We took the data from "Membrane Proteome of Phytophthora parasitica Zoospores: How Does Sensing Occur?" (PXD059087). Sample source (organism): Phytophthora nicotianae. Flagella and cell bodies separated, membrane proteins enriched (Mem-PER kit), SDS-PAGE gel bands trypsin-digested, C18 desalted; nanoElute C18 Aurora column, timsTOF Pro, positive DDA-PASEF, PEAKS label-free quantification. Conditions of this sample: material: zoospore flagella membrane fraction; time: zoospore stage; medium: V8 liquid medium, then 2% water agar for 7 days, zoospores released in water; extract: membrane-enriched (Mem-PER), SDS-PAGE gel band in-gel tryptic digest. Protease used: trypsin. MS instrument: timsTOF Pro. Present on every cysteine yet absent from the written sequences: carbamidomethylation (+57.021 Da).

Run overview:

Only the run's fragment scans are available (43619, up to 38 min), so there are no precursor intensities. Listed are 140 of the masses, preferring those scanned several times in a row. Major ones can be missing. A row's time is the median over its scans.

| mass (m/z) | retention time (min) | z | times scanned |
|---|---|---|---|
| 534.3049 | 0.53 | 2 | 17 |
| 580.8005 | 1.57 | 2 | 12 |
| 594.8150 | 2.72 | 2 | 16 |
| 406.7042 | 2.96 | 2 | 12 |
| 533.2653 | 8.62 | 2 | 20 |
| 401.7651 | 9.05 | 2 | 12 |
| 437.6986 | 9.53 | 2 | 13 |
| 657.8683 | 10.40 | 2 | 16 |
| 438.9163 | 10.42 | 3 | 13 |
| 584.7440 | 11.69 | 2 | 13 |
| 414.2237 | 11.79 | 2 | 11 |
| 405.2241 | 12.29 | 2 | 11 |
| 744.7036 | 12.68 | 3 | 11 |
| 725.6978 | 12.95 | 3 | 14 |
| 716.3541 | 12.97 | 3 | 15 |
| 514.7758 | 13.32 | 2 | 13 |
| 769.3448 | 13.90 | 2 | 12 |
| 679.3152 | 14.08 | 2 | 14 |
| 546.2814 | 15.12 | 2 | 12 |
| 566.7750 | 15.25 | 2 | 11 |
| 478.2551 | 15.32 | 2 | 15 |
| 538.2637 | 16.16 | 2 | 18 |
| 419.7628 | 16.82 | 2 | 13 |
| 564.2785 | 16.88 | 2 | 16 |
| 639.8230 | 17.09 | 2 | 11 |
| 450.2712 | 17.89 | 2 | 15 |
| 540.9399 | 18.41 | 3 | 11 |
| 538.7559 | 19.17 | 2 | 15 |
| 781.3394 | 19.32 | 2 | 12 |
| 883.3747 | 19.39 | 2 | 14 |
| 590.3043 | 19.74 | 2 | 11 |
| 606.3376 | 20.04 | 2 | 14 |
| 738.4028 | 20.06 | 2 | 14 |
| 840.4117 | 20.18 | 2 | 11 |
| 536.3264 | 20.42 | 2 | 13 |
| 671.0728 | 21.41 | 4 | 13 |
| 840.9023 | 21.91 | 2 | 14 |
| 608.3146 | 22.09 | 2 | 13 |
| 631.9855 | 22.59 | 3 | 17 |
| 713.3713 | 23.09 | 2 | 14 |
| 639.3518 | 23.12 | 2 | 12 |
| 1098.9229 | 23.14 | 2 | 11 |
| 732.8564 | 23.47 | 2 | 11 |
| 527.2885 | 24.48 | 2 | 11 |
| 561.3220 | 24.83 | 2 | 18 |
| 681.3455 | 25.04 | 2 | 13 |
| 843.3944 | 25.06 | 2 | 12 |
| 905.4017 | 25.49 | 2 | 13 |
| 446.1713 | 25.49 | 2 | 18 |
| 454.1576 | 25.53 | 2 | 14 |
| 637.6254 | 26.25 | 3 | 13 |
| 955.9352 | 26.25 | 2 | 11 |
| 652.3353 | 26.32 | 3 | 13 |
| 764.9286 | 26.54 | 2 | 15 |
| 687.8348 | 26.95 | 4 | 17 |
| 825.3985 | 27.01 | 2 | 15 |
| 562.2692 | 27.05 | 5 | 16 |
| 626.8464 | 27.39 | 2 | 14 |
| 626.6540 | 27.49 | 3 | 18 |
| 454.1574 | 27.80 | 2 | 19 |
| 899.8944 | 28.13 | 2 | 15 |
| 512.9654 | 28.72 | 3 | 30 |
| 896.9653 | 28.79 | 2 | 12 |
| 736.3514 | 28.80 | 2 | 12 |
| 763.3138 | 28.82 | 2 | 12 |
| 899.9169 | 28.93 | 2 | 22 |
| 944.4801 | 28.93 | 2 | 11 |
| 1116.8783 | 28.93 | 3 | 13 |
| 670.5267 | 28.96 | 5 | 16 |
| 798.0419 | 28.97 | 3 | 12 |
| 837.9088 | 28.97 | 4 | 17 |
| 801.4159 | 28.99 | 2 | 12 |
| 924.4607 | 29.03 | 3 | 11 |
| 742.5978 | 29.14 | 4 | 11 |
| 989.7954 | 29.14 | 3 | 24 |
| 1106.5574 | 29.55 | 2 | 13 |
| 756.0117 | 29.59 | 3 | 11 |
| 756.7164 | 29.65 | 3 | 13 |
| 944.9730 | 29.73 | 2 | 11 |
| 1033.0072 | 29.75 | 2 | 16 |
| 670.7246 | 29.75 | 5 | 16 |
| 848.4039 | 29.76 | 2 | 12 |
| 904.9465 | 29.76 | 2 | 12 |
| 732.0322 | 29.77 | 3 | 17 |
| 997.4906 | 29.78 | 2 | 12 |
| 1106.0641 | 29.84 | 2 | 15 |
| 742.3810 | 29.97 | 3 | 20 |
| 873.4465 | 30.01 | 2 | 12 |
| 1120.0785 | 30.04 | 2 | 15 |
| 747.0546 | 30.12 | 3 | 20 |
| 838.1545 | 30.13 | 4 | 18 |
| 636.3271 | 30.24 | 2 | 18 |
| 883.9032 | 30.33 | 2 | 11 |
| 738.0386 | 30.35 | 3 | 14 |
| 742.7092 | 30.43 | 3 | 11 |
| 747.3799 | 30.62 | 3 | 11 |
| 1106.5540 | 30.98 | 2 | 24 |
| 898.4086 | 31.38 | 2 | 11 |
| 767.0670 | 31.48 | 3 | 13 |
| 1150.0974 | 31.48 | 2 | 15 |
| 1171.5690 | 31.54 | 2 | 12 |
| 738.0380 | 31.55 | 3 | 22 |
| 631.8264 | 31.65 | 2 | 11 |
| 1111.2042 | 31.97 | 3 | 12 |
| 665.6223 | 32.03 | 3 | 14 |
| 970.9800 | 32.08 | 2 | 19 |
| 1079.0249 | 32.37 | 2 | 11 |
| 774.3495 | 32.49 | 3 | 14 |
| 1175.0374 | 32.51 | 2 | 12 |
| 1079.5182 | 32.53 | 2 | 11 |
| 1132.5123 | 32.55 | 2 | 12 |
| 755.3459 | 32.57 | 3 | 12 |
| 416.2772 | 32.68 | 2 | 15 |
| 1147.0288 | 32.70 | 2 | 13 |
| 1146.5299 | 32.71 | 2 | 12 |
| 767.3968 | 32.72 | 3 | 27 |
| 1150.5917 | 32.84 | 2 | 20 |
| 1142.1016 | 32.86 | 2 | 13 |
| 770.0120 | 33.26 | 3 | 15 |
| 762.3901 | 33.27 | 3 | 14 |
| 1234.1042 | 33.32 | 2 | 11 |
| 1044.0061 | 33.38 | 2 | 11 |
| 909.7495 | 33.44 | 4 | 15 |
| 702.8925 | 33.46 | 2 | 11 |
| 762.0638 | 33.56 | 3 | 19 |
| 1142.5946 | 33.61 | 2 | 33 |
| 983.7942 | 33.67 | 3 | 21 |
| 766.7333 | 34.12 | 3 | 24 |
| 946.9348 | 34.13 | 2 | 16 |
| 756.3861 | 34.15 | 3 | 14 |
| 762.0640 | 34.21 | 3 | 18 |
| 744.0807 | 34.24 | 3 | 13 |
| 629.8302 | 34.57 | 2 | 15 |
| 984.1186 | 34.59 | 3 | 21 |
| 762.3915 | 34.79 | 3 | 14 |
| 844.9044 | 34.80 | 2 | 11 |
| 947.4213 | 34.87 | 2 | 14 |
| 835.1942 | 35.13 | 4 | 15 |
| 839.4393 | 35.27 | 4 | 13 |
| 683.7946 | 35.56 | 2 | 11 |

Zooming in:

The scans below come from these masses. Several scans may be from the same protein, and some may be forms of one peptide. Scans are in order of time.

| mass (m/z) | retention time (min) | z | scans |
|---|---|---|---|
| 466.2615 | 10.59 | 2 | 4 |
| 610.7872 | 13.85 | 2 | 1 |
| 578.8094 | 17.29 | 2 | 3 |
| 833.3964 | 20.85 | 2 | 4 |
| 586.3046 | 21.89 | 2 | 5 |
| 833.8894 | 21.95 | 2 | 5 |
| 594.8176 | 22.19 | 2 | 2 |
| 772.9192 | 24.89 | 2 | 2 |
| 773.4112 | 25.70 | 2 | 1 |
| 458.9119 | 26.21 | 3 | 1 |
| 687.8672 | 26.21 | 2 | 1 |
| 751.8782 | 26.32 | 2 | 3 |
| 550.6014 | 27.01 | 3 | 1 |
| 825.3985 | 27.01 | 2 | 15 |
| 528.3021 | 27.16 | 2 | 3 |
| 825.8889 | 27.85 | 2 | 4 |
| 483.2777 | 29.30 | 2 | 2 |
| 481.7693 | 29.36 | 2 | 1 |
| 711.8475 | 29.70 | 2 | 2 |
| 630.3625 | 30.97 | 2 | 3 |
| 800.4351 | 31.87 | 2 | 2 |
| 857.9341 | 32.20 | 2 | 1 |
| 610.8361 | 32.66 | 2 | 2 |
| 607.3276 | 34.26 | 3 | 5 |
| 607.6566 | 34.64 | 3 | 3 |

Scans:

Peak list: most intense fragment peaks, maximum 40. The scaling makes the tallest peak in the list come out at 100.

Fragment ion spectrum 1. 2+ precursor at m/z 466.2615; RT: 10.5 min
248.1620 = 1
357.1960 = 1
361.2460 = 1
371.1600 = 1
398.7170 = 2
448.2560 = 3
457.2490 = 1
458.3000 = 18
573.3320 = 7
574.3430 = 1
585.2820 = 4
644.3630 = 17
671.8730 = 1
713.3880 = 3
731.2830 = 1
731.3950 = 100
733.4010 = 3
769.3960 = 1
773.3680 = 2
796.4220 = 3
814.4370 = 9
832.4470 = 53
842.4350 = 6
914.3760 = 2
Assignments:
248.1620  y2 +TK
361.2460  y3 +L
458.3000  y4 +P
573.3320  y5 +D
644.3630  y6 +A
731.3950  y7 +S
832.4470  y8 +T
713.3880  y7-H2O
357.1960  y7-H2O++
814.4370  y8-H2O
371.1600  internal SADP
Peptide: VTSADPLTK (confidence 99%)
Source protein: ATP synthase F1, delta subunit (AM587_10004039, W2HKT2)

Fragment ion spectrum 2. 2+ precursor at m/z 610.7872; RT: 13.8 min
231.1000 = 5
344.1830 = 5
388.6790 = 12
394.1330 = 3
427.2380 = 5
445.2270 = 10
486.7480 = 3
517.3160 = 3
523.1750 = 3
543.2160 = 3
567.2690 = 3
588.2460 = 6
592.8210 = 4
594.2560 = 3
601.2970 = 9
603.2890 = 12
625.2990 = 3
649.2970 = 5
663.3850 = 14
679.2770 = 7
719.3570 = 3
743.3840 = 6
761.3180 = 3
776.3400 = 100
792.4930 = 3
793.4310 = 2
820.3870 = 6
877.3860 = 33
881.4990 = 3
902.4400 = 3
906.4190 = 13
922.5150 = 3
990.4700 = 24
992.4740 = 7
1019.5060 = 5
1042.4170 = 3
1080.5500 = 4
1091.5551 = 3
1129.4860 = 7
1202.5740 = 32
Assignments:
679.2770  y6
776.3400  y7 +P
388.6790  y7++
877.3860  y8 +T
990.4700  y9 +L
231.1000  b2 +TE
344.1830  b3 +L
445.2270  b4 +T
Peptide: TELTPNMGSDR (confidence 90%)
Source protein: Ran-specific GTPase-activating protein 1 (AM587_10008222, A0A0W8DUU1)

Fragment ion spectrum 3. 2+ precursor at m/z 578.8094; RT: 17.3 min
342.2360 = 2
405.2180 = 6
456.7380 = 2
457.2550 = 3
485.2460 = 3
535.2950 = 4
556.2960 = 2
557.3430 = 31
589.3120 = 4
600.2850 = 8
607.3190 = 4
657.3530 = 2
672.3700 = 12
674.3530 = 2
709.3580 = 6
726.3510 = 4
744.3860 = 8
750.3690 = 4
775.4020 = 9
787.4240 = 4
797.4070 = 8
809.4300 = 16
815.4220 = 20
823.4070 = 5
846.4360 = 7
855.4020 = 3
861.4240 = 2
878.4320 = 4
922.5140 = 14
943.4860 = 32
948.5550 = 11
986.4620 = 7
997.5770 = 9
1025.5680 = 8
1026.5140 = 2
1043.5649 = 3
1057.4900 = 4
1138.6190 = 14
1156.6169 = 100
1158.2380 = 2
Assignments:
557.3430  y5
672.3700  y6 +D
809.4300  y7 +H
405.2180  y7++
922.5140  y8 +L
535.2950  y9++ +F
600.2850  b5
1156.6169  precursor
Peptide: SFLHDPTIAR (confidence 99%)
Source protein: ATP synthase F1, delta subunit (AM587_10004039, W2HKT2)

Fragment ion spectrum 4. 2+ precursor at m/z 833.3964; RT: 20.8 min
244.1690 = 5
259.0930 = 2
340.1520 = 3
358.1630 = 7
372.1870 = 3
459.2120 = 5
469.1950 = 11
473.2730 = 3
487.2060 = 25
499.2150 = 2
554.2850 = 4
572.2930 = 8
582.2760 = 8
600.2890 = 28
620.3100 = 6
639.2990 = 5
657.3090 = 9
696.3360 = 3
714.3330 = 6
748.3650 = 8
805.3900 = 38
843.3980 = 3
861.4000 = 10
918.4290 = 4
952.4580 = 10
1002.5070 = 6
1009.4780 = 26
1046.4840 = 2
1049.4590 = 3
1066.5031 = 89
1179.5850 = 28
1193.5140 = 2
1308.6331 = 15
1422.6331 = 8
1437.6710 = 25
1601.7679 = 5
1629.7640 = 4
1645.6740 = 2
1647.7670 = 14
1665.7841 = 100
Assignments:
244.1690  y2 +PK
473.2730  y4 +TQ
620.3100  y5 +M(+15.99)
748.3650  y6 +Q
805.3900  y7 +G
952.4580  y8 +F
1009.4780  y9 +G
1066.5031  y10 +G
1179.5850  y11 +I
1308.6331  y12 +E
1437.6710  y13 +E
358.1630  b3 +EVE
487.2060  b4 +E
600.2890  b5 +I
657.3090  b6 +G
714.3330  b7 +G
861.4000  b8 +F
918.4290  b9 +G
1046.4840  b10 +Q
1193.5140  b11 +M(+15.99)
1422.6331  b13 +TQ
1002.5070  y10-CH4SO
340.1520  b3-H2O
469.1950  b4-H2O
582.2760  b5-H2O
639.2990  b6-H2O
843.3980  b8-H2O
459.2120  a4
572.2930  a5
1665.7841  precursor
259.0930  internal EE
Peptide: EVEEIGGFGQM(+15.99)TQPK (confidence 99%)
Source protein: ATP synthase F1, delta subunit (AM587_10004039, W2HKT2)

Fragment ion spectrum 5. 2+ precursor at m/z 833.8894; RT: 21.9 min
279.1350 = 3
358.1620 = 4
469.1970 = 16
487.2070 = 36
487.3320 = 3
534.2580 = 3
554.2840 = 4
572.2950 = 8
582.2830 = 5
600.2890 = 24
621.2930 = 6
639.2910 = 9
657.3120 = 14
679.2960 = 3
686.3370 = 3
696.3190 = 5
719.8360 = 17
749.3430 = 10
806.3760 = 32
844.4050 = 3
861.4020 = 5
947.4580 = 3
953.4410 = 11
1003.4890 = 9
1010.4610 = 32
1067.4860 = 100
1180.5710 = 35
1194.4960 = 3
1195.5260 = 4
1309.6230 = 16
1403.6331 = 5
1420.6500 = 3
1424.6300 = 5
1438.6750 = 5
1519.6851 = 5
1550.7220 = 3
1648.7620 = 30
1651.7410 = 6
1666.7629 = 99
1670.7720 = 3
Against scan 4, this peptide measures about 0.99 Da heavier. Recurring here: that scan's b3, b4, b5, b6 and b8. Moved by the same mass: scan 4's y5 to 621.2930, y6 to 749.3430, y7 to 806.3760, y8 to 953.4410, y9 to 1010.4610.
Assignments:
621.2930  y5
749.3430  y6 +Q
806.3760  y7 +G
953.4410  y8 +F
1010.4610  y9 +G
1067.4860  y10 +G
1180.5710  y11 +I
1309.6230  y12 +E
1438.6750  y13 +E
719.8360  y13++
358.1620  b3 +EVE
487.2070  b4 +E
600.2890  b5 +I
657.3120  b6 +G
861.4020  b8 +GF
1003.4890  y10-CH4SO
1420.6500  y13-H2O
469.1970  b4-H2O
582.2830  b5-H2O
639.2910  b6-H2O
696.3190  b7-H2O
572.2950  a5
1666.7629  precursor
Peptide: EVEEIGGFGQM(+15.99)TQ(+0.98)PK (confidence 80%); else EVEEIGGFGQ(+0.98)M(+15.99)TQPK (confidence 10%)
The doubt is over which residue is modified.
Source protein: ATP synthase F1, delta subunit (AM587_10004039, W2HKT2)

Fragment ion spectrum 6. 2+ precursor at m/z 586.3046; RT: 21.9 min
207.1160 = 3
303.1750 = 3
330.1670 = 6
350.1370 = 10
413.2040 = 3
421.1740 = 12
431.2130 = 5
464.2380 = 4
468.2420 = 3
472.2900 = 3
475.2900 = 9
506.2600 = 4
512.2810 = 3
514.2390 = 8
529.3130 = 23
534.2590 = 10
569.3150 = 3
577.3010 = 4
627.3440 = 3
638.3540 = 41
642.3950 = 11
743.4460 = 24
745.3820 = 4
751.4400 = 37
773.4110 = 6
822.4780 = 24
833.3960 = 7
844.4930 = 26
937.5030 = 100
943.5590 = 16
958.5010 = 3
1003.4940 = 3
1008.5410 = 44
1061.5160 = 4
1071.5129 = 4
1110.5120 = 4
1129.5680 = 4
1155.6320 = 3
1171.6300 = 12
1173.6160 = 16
Assignments:
475.2900  y5
638.3540  y6 +Y
751.4400  y7 +L
822.4780  y8 +A
937.5030  y9 +N(+0.98)
1008.5410  y10 +A
350.1370  b3 +YAN(+0.98)
421.1740  b4 +A
534.2590  b5 +L
207.1160  a2
506.2600  a5
577.3010  precursor-H2O++
Peptide: YAN(+0.98)ALYSVAAK (confidence 99%)
Source protein: ATP synthase F1, delta subunit (AM587_10004039, W2HKT2)

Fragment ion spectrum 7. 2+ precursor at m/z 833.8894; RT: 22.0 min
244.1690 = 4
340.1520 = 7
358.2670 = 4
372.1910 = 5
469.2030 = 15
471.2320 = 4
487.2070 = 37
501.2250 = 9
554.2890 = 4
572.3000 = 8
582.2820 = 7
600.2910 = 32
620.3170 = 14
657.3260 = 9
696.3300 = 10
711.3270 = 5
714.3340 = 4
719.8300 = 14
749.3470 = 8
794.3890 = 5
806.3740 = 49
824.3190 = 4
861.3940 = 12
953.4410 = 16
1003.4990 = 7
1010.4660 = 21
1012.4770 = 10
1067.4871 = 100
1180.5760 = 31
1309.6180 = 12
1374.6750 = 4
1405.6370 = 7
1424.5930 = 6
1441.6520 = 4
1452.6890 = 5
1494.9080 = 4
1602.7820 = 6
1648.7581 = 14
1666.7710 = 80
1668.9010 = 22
Relative to scan 4, the neutral mass is about 0.99 Da heavier. Recurring here: scan 4's b4, b5, b7, b8, y2 and y5. Shifted by that mass: scan 4's y6 to 749.3470, y7 to 806.3740, y8 to 953.4410, y9 to 1010.4660, y10 to 1067.4871.
Assignments:
244.1690  y2 +PK
620.3170  y5 +M(+15.99)TQ
749.3470  y6 +Q(+0.98)
806.3740  y7 +G
953.4410  y8 +F
1010.4660  y9 +G
1067.4871  y10 +G
1180.5760  y11 +I
1309.6180  y12 +E
719.8300  y13++ +E
487.2070  b4
600.2910  b5 +I
714.3340  b7 +GG
861.3940  b8 +F
711.3270  y13-NH3++
340.1520  b3-H2O
582.2820  b5-H2O
696.3300  b7-H2O
1666.7710  precursor
Peptide: EVEEIGGFGQ(+0.98)M(+15.99)TQPK (confidence 90%); else EVEEIGGFGQM(+15.99)TQ(+0.98)PK (confidence 5%)
The doubt is over which residue is modified.
Source protein: ATP synthase F1, delta subunit (AM587_10004039, W2HKT2)

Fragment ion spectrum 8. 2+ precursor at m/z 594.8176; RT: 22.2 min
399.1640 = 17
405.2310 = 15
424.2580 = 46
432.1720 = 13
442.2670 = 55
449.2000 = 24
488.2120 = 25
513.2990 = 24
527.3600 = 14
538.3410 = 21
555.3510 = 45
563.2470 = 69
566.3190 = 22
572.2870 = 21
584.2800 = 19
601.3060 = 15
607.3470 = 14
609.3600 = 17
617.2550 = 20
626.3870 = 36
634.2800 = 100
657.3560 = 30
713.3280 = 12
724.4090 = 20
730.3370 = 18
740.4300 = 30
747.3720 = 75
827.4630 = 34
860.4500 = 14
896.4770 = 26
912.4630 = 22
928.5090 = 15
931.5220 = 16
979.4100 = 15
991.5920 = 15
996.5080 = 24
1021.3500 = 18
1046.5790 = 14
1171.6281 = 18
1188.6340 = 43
Assignments:
449.2000  y4
563.2470  y5 +N
634.2800  y6 +A
747.3720  y7 +L
860.4500  y8 +L
442.2670  b4
555.3510  b5 +L
626.3870  b6 +A
740.4300  b7 +N
827.4630  b8 +S
432.1720  y4-NH3
617.2550  y6-NH3
730.3370  y7-NH3
424.2580  b4-H2O
609.3600  b6-NH3
896.4770  b9-H2O
527.3600  a5
Peptide: INTLLANSSQQ (confidence 99%)
Source protein: ATP synthase F1, delta subunit (AM587_10004039, W2HKT2)

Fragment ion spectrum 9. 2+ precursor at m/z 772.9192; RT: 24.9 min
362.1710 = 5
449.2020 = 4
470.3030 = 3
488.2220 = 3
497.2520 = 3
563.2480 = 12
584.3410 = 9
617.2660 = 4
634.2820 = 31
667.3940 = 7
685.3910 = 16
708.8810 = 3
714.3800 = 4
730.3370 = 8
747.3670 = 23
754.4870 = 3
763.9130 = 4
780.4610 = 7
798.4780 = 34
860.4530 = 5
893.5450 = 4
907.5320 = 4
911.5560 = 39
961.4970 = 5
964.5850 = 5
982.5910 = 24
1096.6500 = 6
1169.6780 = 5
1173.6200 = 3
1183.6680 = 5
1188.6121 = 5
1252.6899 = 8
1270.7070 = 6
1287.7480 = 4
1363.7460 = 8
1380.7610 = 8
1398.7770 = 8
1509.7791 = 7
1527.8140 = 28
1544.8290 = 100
Relative to scan 8, the neutral mass is about 356.20 Da heavier. Recurring here: that scan's y4, y5, y6, y7 and y8. Shifted by that mass: scan 8's b4 to 798.4780 (b7 here), b5 to 911.5560 (b8 here), b6 to 982.5910 (b9 here), b7 to 1096.6500 (b10 here), b8 to 1183.6680 (b11 here).
Assignments:
362.1710  y3 +SQQ
449.2020  y4 +S
563.2480  y5 +N
634.2820  y6 +A
747.3670  y7 +L
860.4530  y8 +L
961.4970  y9 +T
1188.6121  y11 +IN
470.3030  b4
584.3410  b5 +N
685.3910  b6 +T
798.4780  b7 +L
911.5560  b8 +L
982.5910  b9 +A
1096.6500  b10 +N
1183.6680  b11 +S
1270.7070  b12 +S
1398.7770  b13 +Q
617.2660  y6-NH3
730.3370  y7-NH3
667.3940  b6-H2O
780.4610  b7-H2O
893.5450  b8-H2O
964.5850  b9-H2O
1252.6899  b12-H2O
1380.7610  b13-H2O
763.9130  precursor-H2O++
1544.8290  precursor
Peptide: IDKINTLLANSSQQ (confidence 99%)
Source protein: ATP synthase F1, delta subunit (AM587_10004039, W2HKT2)

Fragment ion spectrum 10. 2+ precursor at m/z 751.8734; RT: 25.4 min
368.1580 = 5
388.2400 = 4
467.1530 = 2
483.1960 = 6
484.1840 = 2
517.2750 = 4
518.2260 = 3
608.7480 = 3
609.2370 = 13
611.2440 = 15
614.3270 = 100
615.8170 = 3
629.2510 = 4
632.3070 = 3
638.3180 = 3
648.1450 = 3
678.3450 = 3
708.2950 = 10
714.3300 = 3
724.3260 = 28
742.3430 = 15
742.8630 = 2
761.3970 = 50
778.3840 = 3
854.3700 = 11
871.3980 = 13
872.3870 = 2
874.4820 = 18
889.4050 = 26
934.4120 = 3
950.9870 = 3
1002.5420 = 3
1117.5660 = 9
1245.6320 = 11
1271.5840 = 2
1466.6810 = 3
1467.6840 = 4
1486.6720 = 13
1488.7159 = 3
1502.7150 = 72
Assignments:
517.2750  y5
614.3270  y6 +P
761.3970  y7 +F
874.4820  y8 +L
1002.5420  y9 +Q
1117.5660  y10 +D
1245.6320  y11 +Q
629.2510  b5
742.3430  b6 +L
889.4050  b7 +F
1271.5840  b11
678.3450  y12-H2O++
368.1580  b3-H2O
611.2440  b5-H2O
724.3260  b6-H2O
871.3980  b7-H2O
872.3870  b7-NH3
742.8630  precursor-H2O++
Peptide: EQQDQLFPEGVGR (confidence 99%)
Source protein: Small ribosomal subunit protein mS29 (AM588_10009500, A0A0W8DF35)

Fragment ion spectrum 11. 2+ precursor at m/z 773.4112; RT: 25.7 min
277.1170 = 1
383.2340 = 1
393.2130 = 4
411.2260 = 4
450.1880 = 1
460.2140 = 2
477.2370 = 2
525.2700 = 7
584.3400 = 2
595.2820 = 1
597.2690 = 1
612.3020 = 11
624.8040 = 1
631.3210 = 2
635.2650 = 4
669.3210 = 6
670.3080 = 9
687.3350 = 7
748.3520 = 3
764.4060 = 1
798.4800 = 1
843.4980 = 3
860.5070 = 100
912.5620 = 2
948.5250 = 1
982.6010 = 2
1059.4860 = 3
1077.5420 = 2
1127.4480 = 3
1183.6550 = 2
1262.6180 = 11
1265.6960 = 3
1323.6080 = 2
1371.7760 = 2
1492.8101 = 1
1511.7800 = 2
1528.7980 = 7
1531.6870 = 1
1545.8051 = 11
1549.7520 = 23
Against scan 9, this peptide measures about 0.98 Da heavier. Recurring here: that scan's b5, b7, b9 and b11. Shifted by that mass: that scan's y4 to 450.1880, y6 to 635.2650, y7 to 748.3520.
Assignments:
450.1880  y4
635.2650  y6 +AN
748.3520  y7 +L
584.3400  b5
798.4800  b7 +TL
982.6010  b9 +LA
1183.6550  b11 +NS
1059.4860  y10-NH3
764.4060  precursor-H2O++
Peptide: IDKINTLLANSSQQ(+0.98) (confidence 50%); else IDKINTLLANSSQ(+0.98)Q (confidence 30%)
The doubt is over which residue is modified.
Source protein: ATP synthase F1, delta subunit (AM587_10004039, W2HKT2)

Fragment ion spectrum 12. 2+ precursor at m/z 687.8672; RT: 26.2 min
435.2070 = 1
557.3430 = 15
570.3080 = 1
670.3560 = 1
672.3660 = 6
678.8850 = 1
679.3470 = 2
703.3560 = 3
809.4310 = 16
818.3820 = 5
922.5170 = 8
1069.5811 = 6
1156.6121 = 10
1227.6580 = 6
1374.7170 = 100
Compared with scan 3, this peptide measures about 218.12 Da heavier. The peaks in common include that scan's y5, y6, y7 and y8. Shifted by that mass: that scan's b5 to 818.3820 (b7 here).
Assignments:
557.3430  y5
672.3660  y6 +D
809.4310  y7 +H
922.5170  y8 +L
1069.5811  y9 +F
1156.6121  y10 +S
1227.6580  y11 +A
703.3560  b6
818.3820  b7 +D
435.2070  b4-H2O
679.3470  precursor-NH3++
1374.7170  precursor
Peptide: FASFLHDPTIAR (confidence 99%)
Source protein: ATP synthase F1, delta subunit (AM587_10004039, W2HKT2)

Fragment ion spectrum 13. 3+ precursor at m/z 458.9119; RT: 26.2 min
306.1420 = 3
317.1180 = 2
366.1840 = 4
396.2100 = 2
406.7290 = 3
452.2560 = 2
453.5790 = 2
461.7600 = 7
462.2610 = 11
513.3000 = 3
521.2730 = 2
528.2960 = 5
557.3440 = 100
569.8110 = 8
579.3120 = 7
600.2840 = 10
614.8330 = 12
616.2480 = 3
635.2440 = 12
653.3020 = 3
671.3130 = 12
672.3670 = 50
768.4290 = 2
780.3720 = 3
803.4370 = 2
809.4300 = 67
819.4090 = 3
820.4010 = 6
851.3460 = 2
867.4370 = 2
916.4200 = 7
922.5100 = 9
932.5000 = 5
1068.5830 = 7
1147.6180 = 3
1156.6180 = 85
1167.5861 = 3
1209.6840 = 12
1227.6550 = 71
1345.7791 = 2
The same neutral mass as scan 12, in a different charge state and at about the same time. The peaks in common include scan 12's y5, y6, y7, y8, y10 and y11.
Assignments:
557.3440  y5
672.3670  y6 +D
809.4300  y7 +H
922.5100  y8 +L
461.7600  y8++
1156.6180  y10 +SF
1227.6550  y11 +A
306.1420  b3 +FAS
396.2100  y7-H2O++
569.8110  y10-H2O++
Peptide: FASFLHDPTIAR (confidence 99%)
Source protein: ATP synthase F1, delta subunit (AM587_10004039, W2HKT2)

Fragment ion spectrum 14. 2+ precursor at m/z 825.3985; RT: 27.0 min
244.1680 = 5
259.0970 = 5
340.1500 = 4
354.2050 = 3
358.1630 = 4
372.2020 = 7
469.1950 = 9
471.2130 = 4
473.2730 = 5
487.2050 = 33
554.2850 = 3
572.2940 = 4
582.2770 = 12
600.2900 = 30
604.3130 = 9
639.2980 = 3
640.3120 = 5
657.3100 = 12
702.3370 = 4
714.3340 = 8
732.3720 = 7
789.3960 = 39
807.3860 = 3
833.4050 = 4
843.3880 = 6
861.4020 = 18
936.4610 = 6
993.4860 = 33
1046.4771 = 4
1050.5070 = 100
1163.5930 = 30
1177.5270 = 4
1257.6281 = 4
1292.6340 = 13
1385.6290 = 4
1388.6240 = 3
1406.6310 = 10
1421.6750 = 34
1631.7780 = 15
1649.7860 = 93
Against scan 4, the neutral mass is about 16.00 Da lighter. The peaks in common include that scan's b4, b5, b6, b7, b8, b10, y2 and y4. Shifted by that mass: that scan's b11 to 1177.5270, b13 to 1406.6310, y5 to 604.3130, y6 to 732.3720, y7 to 789.3960.
Assignments:
244.1680  y2 +PK
473.2730  y4 +TQ
604.3130  y5 +M
732.3720  y6 +Q
789.3960  y7 +G
936.4610  y8 +F
993.4860  y9 +G
1050.5070  y10 +G
1163.5930  y11 +I
1292.6340  y12 +E
1421.6750  y13 +E
358.1630  b3 +EVE
487.2050  b4 +E
600.2900  b5 +I
657.3100  b6 +G
714.3340  b7 +G
861.4020  b8 +F
1046.4771  b10 +GQ
1177.5270  b11 +M
1406.6310  b13 +TQ
702.3370  y13-H2O++
340.1500  b3-H2O
469.1950  b4-H2O
582.2770  b5-H2O
639.2980  b6-H2O
843.3880  b8-H2O
1388.6240  b13-H2O
572.2940  a5
833.4050  a8
1649.7860  precursor
Peptide: EVEEIGGFGQMTQPK (confidence 99%)
Source protein: ATP synthase F1, delta subunit (AM587_10004039, W2HKT2)

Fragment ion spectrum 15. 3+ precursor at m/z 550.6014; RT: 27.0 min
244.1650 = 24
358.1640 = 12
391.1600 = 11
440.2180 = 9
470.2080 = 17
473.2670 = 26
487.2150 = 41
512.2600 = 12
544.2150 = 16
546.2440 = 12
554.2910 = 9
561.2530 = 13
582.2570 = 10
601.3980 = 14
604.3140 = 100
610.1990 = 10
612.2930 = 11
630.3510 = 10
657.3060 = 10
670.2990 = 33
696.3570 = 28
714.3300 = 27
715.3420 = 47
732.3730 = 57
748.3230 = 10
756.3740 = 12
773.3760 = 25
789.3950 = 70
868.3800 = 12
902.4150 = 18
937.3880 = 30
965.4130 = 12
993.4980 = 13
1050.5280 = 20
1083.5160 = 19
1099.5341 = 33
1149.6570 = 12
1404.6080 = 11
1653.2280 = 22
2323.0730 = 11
Same neutral mass as scan 14, in a different charge state and at about the same time. Shared peaks include scan 14's b6, b7, y2, y4, y5, y6, y7 and y9.
Assignments:
244.1650  y2 +PK
473.2670  y4 +TQ
604.3140  y5 +M
732.3730  y6 +Q
789.3950  y7 +G
993.4980  y9 +GF
358.1640  b3 +EVE
657.3060  b6 +EIG
714.3300  b7 +G
715.3420  y6-NH3
Peptide: EVEEIGGFGQMTQPK (confidence 99%)
Source protein: ATP synthase F1, delta subunit (AM587_10004039, W2HKT2)

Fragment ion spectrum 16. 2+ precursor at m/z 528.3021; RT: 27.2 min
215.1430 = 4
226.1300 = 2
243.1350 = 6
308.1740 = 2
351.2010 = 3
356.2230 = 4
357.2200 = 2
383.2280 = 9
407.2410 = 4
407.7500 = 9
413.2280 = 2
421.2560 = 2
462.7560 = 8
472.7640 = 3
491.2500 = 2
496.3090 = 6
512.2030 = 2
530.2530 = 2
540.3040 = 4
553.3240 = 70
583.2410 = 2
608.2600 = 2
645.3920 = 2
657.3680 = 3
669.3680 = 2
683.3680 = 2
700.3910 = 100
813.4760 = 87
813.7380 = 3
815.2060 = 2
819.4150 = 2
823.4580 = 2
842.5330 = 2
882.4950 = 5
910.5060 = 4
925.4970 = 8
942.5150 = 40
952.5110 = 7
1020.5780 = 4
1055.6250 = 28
Assignments:
553.3240  y5
700.3910  y6 +F
813.4760  y7 +L
407.2410  y7++
942.5150  y8 +Q(+0.98)
243.1350  b2 +LQ(+0.98)
356.2230  b3 +L
683.3680  y6-NH3
925.4970  y8-NH3
215.1430  a2
308.1740  internal GLH
Peptide: LQ(+0.98)LFGLHAR (confidence 95%)
Source protein: ATP synthase F1, delta subunit (AM587_10004039, W2HKT2)

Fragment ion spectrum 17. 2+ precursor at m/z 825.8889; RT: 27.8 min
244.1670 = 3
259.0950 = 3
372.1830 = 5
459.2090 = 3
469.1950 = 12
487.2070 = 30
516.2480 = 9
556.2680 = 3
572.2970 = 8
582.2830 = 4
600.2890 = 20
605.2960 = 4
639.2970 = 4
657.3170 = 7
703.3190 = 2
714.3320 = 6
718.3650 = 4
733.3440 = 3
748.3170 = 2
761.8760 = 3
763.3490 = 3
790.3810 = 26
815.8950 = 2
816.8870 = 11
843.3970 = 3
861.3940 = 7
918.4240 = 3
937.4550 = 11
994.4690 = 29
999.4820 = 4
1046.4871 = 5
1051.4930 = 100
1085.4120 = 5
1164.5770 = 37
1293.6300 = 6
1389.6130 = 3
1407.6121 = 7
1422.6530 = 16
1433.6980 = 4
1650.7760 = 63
Relative to scan 14, the neutral mass is about 0.98 Da heavier. Recurring here: that scan's b4, b5, b6, b7, b8, b10 and y2. Shifted by that mass: scan 14's b13 to 1407.6121, y5 to 605.2960, y7 to 790.3810, y8 to 937.4550, y9 to 994.4690.
Assignments:
244.1670  y2 +PK
605.2960  y5 +MTQ(+0.98)
790.3810  y7 +GQ
937.4550  y8 +F
994.4690  y9 +G
1051.4930  y10 +G
1164.5770  y11 +I
1293.6300  y12 +E
1422.6530  y13 +E
487.2070  b4
600.2890  b5 +I
657.3170  b6 +G
714.3320  b7 +G
861.3940  b8 +F
918.4240  b9 +G
1046.4871  b10 +Q
1407.6121  b13 +MTQ(+0.98)
703.3190  y13-NH3++
469.1950  b4-H2O
582.2830  b5-H2O
639.2970  b6-H2O
843.3970  b8-H2O
1389.6130  b13-H2O
459.2090  a4
572.2970  a5
816.8870  precursor-H2O++
1650.7760  precursor
259.0950  internal EE
Peptide: EVEEIGGFGQMTQ(+0.98)PK (confidence 90%)
Source protein: ATP synthase F1, delta subunit (AM587_10004039, W2HKT2)

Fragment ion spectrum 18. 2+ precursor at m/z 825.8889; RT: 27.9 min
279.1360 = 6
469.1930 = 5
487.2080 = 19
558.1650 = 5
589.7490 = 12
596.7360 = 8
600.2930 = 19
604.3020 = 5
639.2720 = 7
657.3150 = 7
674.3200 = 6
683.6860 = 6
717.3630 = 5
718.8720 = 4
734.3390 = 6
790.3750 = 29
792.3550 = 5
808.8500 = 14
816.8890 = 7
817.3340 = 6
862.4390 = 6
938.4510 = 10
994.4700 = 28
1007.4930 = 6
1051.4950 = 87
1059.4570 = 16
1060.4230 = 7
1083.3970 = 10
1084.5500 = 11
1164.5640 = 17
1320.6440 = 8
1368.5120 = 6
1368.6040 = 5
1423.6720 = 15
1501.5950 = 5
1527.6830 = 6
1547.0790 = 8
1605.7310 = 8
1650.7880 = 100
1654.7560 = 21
Assignments:
604.3020  y5
790.3750  y7 +GQ(+0.98)
994.4700  y9 +GF
1051.4950  y10 +G
1164.5640  y11 +I
487.2080  b4
600.2930  b5 +I
657.3150  b6 +G
469.1930  b4-H2O
816.8890  precursor-H2O++
Peptide: EVEEIGGFGQ(+0.98)MTQPK (confidence 45%); else EVEEIGGFGQMTQ(+0.98)PK (confidence 35%)
The doubt is over which residue is modified.
Source protein: ATP synthase F1, delta subunit (AM587_10004039, W2HKT2)

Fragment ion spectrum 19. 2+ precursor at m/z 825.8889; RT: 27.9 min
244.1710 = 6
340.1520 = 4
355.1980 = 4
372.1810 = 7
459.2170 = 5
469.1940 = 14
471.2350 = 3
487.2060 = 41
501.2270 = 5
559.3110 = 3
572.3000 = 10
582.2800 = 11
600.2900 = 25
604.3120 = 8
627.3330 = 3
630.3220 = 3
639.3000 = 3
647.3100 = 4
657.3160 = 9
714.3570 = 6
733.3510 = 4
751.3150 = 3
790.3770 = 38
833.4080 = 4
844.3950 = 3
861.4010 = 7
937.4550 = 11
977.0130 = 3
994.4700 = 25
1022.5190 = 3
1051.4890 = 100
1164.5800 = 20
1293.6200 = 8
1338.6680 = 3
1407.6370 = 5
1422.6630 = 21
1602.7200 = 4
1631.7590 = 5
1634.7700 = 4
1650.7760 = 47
Same precursor as scan 17 and at about the same time. A modification may sit on another residue here, which would move the fragments between the two sites. Shared peaks include that scan's b13, y7, y8, y9, y10, y11, y12 and y13.
Assignments:
604.3120  y5
733.3510  y6 +Q(+0.98)
790.3770  y7 +G
937.4550  y8 +F
994.4700  y9 +G
1051.4890  y10 +G
1164.5800  y11 +I
1293.6200  y12 +E
647.3100  y12++
1422.6630  y13 +E
487.2060  b4
600.2900  b5 +I
657.3160  b6 +G
861.4010  b8 +GF
1407.6370  b13
355.1980  y3-NH3
340.1520  b3-H2O
469.1940  b4-H2O
582.2800  b5-H2O
639.3000  b6-H2O
833.4080  a8
1650.7760  precursor
372.1810  internal EEI
Peptide: EVEEIGGFGQ(+0.98)MTQPK (confidence 95%)
Source protein: ATP synthase F1, delta subunit (AM587_10004039, W2HKT2)

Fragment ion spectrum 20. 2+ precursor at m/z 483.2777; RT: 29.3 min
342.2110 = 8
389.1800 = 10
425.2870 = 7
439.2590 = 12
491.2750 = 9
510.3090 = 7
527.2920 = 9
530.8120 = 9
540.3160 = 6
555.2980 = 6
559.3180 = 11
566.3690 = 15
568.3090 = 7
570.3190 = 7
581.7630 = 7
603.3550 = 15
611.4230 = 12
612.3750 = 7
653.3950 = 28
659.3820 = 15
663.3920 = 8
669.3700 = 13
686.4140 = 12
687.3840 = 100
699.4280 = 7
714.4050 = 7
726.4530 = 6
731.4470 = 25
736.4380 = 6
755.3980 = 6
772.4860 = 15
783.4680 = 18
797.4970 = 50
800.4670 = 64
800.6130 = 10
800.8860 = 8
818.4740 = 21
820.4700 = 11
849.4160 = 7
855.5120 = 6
Assignments:
603.3550  y6
731.4470  y7 +K
818.4740  y8 +S
559.3180  b5
687.3840  b7 +AG
800.4670  b8 +L
714.4050  y7-NH3
669.3700  b7-H2O
Peptide: FSKPVAGLF (confidence 99%)
Source protein: ATP synthase F1, delta subunit (AM587_10004039, W2HKT2)

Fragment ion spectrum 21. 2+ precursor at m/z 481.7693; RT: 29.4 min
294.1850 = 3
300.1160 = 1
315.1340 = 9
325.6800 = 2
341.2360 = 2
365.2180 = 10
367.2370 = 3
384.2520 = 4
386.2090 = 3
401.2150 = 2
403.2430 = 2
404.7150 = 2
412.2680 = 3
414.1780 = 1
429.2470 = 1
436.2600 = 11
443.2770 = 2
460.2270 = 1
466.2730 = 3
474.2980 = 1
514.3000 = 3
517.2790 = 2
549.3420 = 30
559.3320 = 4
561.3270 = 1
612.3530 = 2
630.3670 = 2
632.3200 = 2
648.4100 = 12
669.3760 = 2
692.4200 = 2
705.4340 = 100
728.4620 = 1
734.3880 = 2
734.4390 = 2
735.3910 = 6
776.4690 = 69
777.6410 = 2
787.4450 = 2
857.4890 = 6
Assignments:
294.1850  y2 +FK
365.2180  y3 +A
436.2600  y4 +A
549.3420  y5 +I
648.4100  y6 +V
705.4340  y7 +G
776.4690  y8 +A
315.1340  b4
Peptide: DAAGVIAAFK (confidence 99%)
Source protein: ATP synthase F1, delta subunit (AM587_10004039, W2HKT2)

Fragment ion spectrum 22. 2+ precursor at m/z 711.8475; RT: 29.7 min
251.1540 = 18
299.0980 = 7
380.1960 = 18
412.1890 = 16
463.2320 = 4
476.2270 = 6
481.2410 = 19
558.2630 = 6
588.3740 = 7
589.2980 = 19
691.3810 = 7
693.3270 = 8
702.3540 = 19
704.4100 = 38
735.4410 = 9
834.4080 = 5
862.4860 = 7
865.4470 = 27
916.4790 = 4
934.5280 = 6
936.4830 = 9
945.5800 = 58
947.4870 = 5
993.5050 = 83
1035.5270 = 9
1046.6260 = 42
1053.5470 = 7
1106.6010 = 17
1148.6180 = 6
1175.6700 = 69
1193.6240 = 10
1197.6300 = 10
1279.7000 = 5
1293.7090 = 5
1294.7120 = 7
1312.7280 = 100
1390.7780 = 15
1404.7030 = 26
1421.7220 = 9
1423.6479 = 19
Assignments:
589.2980  y5
865.4470  y7 +YL
936.4830  y8 +A
993.5050  y9 +G
1106.6010  y10 +I
1193.6240  y11 +S
834.4080  b8
947.4870  b9 +I
299.0980  b3-H2O
412.1890  b4-H2O
Peptide: NDSIGAYLIDGER (confidence 99%)
Source protein: Small ribosomal subunit protein mS29 (AM588_10009500, A0A0W8DF35)

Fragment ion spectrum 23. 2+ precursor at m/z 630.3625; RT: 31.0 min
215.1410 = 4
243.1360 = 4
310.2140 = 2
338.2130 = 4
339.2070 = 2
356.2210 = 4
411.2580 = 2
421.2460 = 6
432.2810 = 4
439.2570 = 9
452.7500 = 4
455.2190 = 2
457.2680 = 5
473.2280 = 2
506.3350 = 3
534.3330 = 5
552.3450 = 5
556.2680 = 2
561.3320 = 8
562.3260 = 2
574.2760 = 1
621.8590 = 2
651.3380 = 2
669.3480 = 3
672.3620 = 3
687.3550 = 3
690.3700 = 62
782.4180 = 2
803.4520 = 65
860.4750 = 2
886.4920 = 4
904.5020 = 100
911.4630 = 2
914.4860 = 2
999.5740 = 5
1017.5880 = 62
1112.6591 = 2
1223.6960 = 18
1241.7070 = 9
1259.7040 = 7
Assignments:
432.2810  y4
561.3320  y5 +E
690.3700  y6 +E
803.4520  y7 +I
904.5020  y8 +T
452.7500  y8++
1017.5880  y9 +L
243.1360  b2 +EL
356.2210  b3 +L
457.2680  b4 +T
672.3620  y6-H2O
886.4920  y8-H2O
999.5740  y9-H2O
1112.6591  y10-H2O
338.2130  b3-H2O
439.2570  b4-H2O
552.3450  b5-H2O
911.4630  b8-H2O
215.1410  a2
473.2280  internal TIEE
Peptide: ELLTIEETIAK (confidence 99%)
Source protein: ATP synthase F1, delta subunit (AM587_10004039, W2HKT2)

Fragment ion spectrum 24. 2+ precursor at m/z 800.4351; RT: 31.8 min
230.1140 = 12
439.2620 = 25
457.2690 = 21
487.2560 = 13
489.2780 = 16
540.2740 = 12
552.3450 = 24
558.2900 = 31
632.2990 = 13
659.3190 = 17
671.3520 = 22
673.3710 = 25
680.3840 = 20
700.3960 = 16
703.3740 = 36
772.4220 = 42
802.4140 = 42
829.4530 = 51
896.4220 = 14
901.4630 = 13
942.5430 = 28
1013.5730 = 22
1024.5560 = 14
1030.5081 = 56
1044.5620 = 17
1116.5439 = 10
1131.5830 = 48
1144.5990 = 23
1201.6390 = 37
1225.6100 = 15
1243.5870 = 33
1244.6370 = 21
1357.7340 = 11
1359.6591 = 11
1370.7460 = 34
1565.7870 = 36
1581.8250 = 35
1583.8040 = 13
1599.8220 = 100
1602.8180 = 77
Against scan 23, the neutral mass is about 340.15 Da heavier. The peaks in common include scan 23's b4. Moved by the same mass: that scan's y4 to 772.4220 (y7 here), y5 to 901.4630 (y8 here), y6 to 1030.5081 (y9 here), y8 to 1244.6370 (y11 here), y9 to 1357.7340 (y12 here).
Assignments:
230.1140  y2 +PN
487.2560  y4 +KE
558.2900  y5 +A
772.4220  y7 +TI
901.4630  y8 +E
1030.5081  y9 +E
1244.6370  y11 +TI
1357.7340  y12 +L
457.2690  b4
1370.7460  b12
540.2740  y5-H2O
439.2620  b4-H2O
552.3450  b5-H2O
1024.5560  b9-H2O
Peptide: ELLTIEETIAKEPN (confidence 99%)
Source protein: ATP synthase F1, delta subunit (AM587_10004039, W2HKT2)

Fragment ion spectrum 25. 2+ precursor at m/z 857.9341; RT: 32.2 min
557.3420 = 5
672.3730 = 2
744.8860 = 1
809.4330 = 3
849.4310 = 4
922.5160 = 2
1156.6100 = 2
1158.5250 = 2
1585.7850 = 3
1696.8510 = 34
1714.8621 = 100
Relative to scan 12, this peptide measures about 340.13 Da heavier. The peaks in common include that scan's y5, y6, y7, y8 and y10. Moved by the same mass: scan 12's b7 to 1158.5250 (b10 here).
Assignments:
557.3420  y5
672.3730  y6 +D
809.4330  y7 +H
922.5160  y8 +L
1156.6100  y10 +SF
744.8860  y13++ +NFA
1585.7850  y14 +P
1158.5250  b10
849.4310  precursor-NH3++
1714.8621  precursor
Peptide: EPNFASFLHDPTIAR (confidence 90%)
Source protein: ATP synthase F1, delta subunit (AM587_10004039, W2HKT2)

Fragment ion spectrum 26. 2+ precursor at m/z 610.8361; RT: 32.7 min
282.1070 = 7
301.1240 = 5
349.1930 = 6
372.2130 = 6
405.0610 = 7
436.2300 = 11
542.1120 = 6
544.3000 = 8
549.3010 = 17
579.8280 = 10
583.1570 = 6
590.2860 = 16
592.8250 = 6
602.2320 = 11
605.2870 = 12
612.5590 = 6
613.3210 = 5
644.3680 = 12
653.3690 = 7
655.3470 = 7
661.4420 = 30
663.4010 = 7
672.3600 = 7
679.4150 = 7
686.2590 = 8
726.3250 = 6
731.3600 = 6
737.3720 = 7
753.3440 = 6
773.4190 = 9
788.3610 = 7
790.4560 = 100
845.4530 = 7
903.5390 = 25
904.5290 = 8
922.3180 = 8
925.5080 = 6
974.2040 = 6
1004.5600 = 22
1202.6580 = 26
Assignments:
349.1930  y3 +AMK
436.2300  y4 +S
790.4560  y7 +QII
903.5390  y8 +L
672.3600  b6
925.5080  b9-H2O
644.3680  a6
Peptide: DTTLQIISAMK (confidence 99%)
Source protein: Small ribosomal subunit protein mS29 (AM588_10009500, A0A0W8DF35)

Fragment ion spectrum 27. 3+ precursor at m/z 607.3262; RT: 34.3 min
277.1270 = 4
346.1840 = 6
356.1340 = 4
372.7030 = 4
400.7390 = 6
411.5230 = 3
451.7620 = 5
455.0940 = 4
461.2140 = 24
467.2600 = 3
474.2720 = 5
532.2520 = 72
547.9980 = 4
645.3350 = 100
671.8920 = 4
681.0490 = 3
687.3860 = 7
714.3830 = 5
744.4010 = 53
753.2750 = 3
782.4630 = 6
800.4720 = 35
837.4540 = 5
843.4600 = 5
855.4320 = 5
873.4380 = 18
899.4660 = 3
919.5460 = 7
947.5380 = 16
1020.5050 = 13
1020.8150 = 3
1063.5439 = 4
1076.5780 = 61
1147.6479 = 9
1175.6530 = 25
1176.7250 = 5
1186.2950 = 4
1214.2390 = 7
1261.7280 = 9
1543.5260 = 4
Assignments:
346.1840  y3 +NGR
461.2140  y4 +D
532.2520  y5 +A
645.3350  y6 +L
744.4010  y7 +V
372.7030  y7++
873.4380  y8 +E
1020.5050  y9 +F
687.3860  b7
800.4720  b8 +L
400.7390  b8++
947.5380  b9 +F
474.2720  b9++
1076.5780  b10 +E
1175.6530  b11 +V
855.4320  y8-H2O
782.4630  b8-H2O
919.5460  a9
1147.6479  a11
Peptide: FSKPVAGLFEVLADNGR (confidence 99%)
Source protein: ATP synthase F1, delta subunit (AM587_10004039, W2HKT2)

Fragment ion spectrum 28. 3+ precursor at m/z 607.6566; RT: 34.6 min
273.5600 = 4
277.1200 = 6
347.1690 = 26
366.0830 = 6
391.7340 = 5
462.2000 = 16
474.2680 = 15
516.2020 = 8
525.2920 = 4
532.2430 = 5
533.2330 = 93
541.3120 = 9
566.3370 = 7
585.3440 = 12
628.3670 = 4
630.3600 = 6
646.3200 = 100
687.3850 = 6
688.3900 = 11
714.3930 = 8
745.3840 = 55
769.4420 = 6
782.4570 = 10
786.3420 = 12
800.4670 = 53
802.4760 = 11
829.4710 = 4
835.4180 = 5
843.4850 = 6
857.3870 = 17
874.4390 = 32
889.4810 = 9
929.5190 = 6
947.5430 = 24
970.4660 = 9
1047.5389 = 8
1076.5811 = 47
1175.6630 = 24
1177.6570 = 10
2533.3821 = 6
Relative to scan 27, this peptide measures about 0.99 Da heavier. Recurring here: scan 27's b7, b8, b9, b9++, b10 and b11. Shifted by that mass: scan 27's y3 to 347.1690, y4 to 462.2000, y5 to 533.2330, y6 to 646.3200, y7 to 745.3840.
Assignments:
347.1690  y3 +N(+0.98)GR
462.2000  y4 +D
533.2330  y5 +A
646.3200  y6 +L
745.3840  y7 +V
874.4390  y8 +E
630.3600  b6
687.3850  b7 +G
800.4670  b8 +L
947.5430  b9 +F
474.2680  b9++
1076.5811  b10 +E
1175.6630  b11 +V
516.2020  y5-NH3
857.3870  y8-NH3
541.3120  b5-H2O
782.4570  b8-H2O
391.7340  b8-H2O++
929.5190  b9-H2O
277.1200  internal FE
585.3440  internal PVAGLF
Peptide: FSKPVAGLFEVLADN(+0.98)GR (confidence 95%)
Source protein: ATP synthase F1, delta subunit (AM587_10004039, W2HKT2)

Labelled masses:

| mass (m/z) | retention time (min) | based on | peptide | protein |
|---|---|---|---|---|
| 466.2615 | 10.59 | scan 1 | VTSADPLTK | ATP synthase F1, delta subunit (W2HKT2) |
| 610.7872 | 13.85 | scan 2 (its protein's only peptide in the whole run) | TELTPNMGSDR | Ran-specific GTPase-activating protein 1 (A0A0W8DUU1) (rests on one peptide) |
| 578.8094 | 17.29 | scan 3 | SFLHDPTIAR | ATP synthase F1, delta subunit (W2HKT2) |
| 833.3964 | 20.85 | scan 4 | EVEEIGGFGQM(+15.99)TQPK | ATP synthase F1, delta subunit (W2HKT2) |
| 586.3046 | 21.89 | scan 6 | YAN(+0.98)ALYSVAAK | ATP synthase F1, delta subunit (W2HKT2) |
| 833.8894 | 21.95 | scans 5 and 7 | EVEEIGGFGQ(+0.98)M(+15.99)TQPK (site uncertain) | ATP synthase F1, delta subunit (W2HKT2) |
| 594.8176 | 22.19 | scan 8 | INTLLANSSQQ | ATP synthase F1, delta subunit (W2HKT2) |
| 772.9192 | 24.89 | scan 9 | IDKINTLLANSSQQ | ATP synthase F1, delta subunit (W2HKT2) |
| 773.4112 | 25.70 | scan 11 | IDKINTLLANSSQQ(+0.98) (site uncertain) | ATP synthase F1, delta subunit (W2HKT2) |
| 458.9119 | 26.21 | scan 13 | FASFLHDPTIAR | ATP synthase F1, delta subunit (W2HKT2) |
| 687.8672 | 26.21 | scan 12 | FASFLHDPTIAR | ATP synthase F1, delta subunit (W2HKT2) |
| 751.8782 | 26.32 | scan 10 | EQQDQLFPEGVGR | Small ribosomal subunit protein mS29 (A0A0W8DF35) |
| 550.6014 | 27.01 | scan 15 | EVEEIGGFGQMTQPK | ATP synthase F1, delta subunit (W2HKT2) |
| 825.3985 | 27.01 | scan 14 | EVEEIGGFGQMTQPK | ATP synthase F1, delta subunit (W2HKT2) |
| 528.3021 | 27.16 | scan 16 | LQ(+0.98)LFGLHAR | ATP synthase F1, delta subunit (W2HKT2) |
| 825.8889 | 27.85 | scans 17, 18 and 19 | EVEEIGGFGQ(+0.98)MTQPK | ATP synthase F1, delta subunit (W2HKT2) |
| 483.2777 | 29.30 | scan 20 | FSKPVAGLF | ATP synthase F1, delta subunit (W2HKT2) |
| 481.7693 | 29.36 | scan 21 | DAAGVIAAFK | ATP synthase F1, delta subunit (W2HKT2) |
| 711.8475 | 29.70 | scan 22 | NDSIGAYLIDGER | Small ribosomal subunit protein mS29 (A0A0W8DF35) |
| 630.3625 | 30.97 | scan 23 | ELLTIEETIAK | ATP synthase F1, delta subunit (W2HKT2) |
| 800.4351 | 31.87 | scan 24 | ELLTIEETIAKEPN | ATP synthase F1, delta subunit (W2HKT2) |
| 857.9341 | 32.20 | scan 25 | EPNFASFLHDPTIAR | ATP synthase F1, delta subunit (W2HKT2) |
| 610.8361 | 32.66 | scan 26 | DTTLQIISAMK | Small ribosomal subunit protein mS29 (A0A0W8DF35) |
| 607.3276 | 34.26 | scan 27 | FSKPVAGLFEVLADNGR | ATP synthase F1, delta subunit (W2HKT2) |
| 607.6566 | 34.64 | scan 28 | FSKPVAGLFEVLADN(+0.98)GR | ATP synthase F1, delta subunit (W2HKT2) |

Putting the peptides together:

- Scans 1, 3, 4, 5, 6, 7, 8, 9, 11, 12, 13, 14, 15, 16, 17, 18, 19, 20, 21, 23, 24, 25, 27 and 28: 14 peptides of ATP synthase F1, delta subunit (AM587_10004039, W2HKT2). These scans cover residues 32-66, 76-101, 117-133, 136-145, 159-167 and 218-231 of its 231 residues.
- Scans 10, 22 and 26: 3 peptides of Small ribosomal subunit protein mS29 (AM588_10009500, A0A0W8DF35). These scans cover residues 177-189, 207-217 and 224-236 of its 512 residues.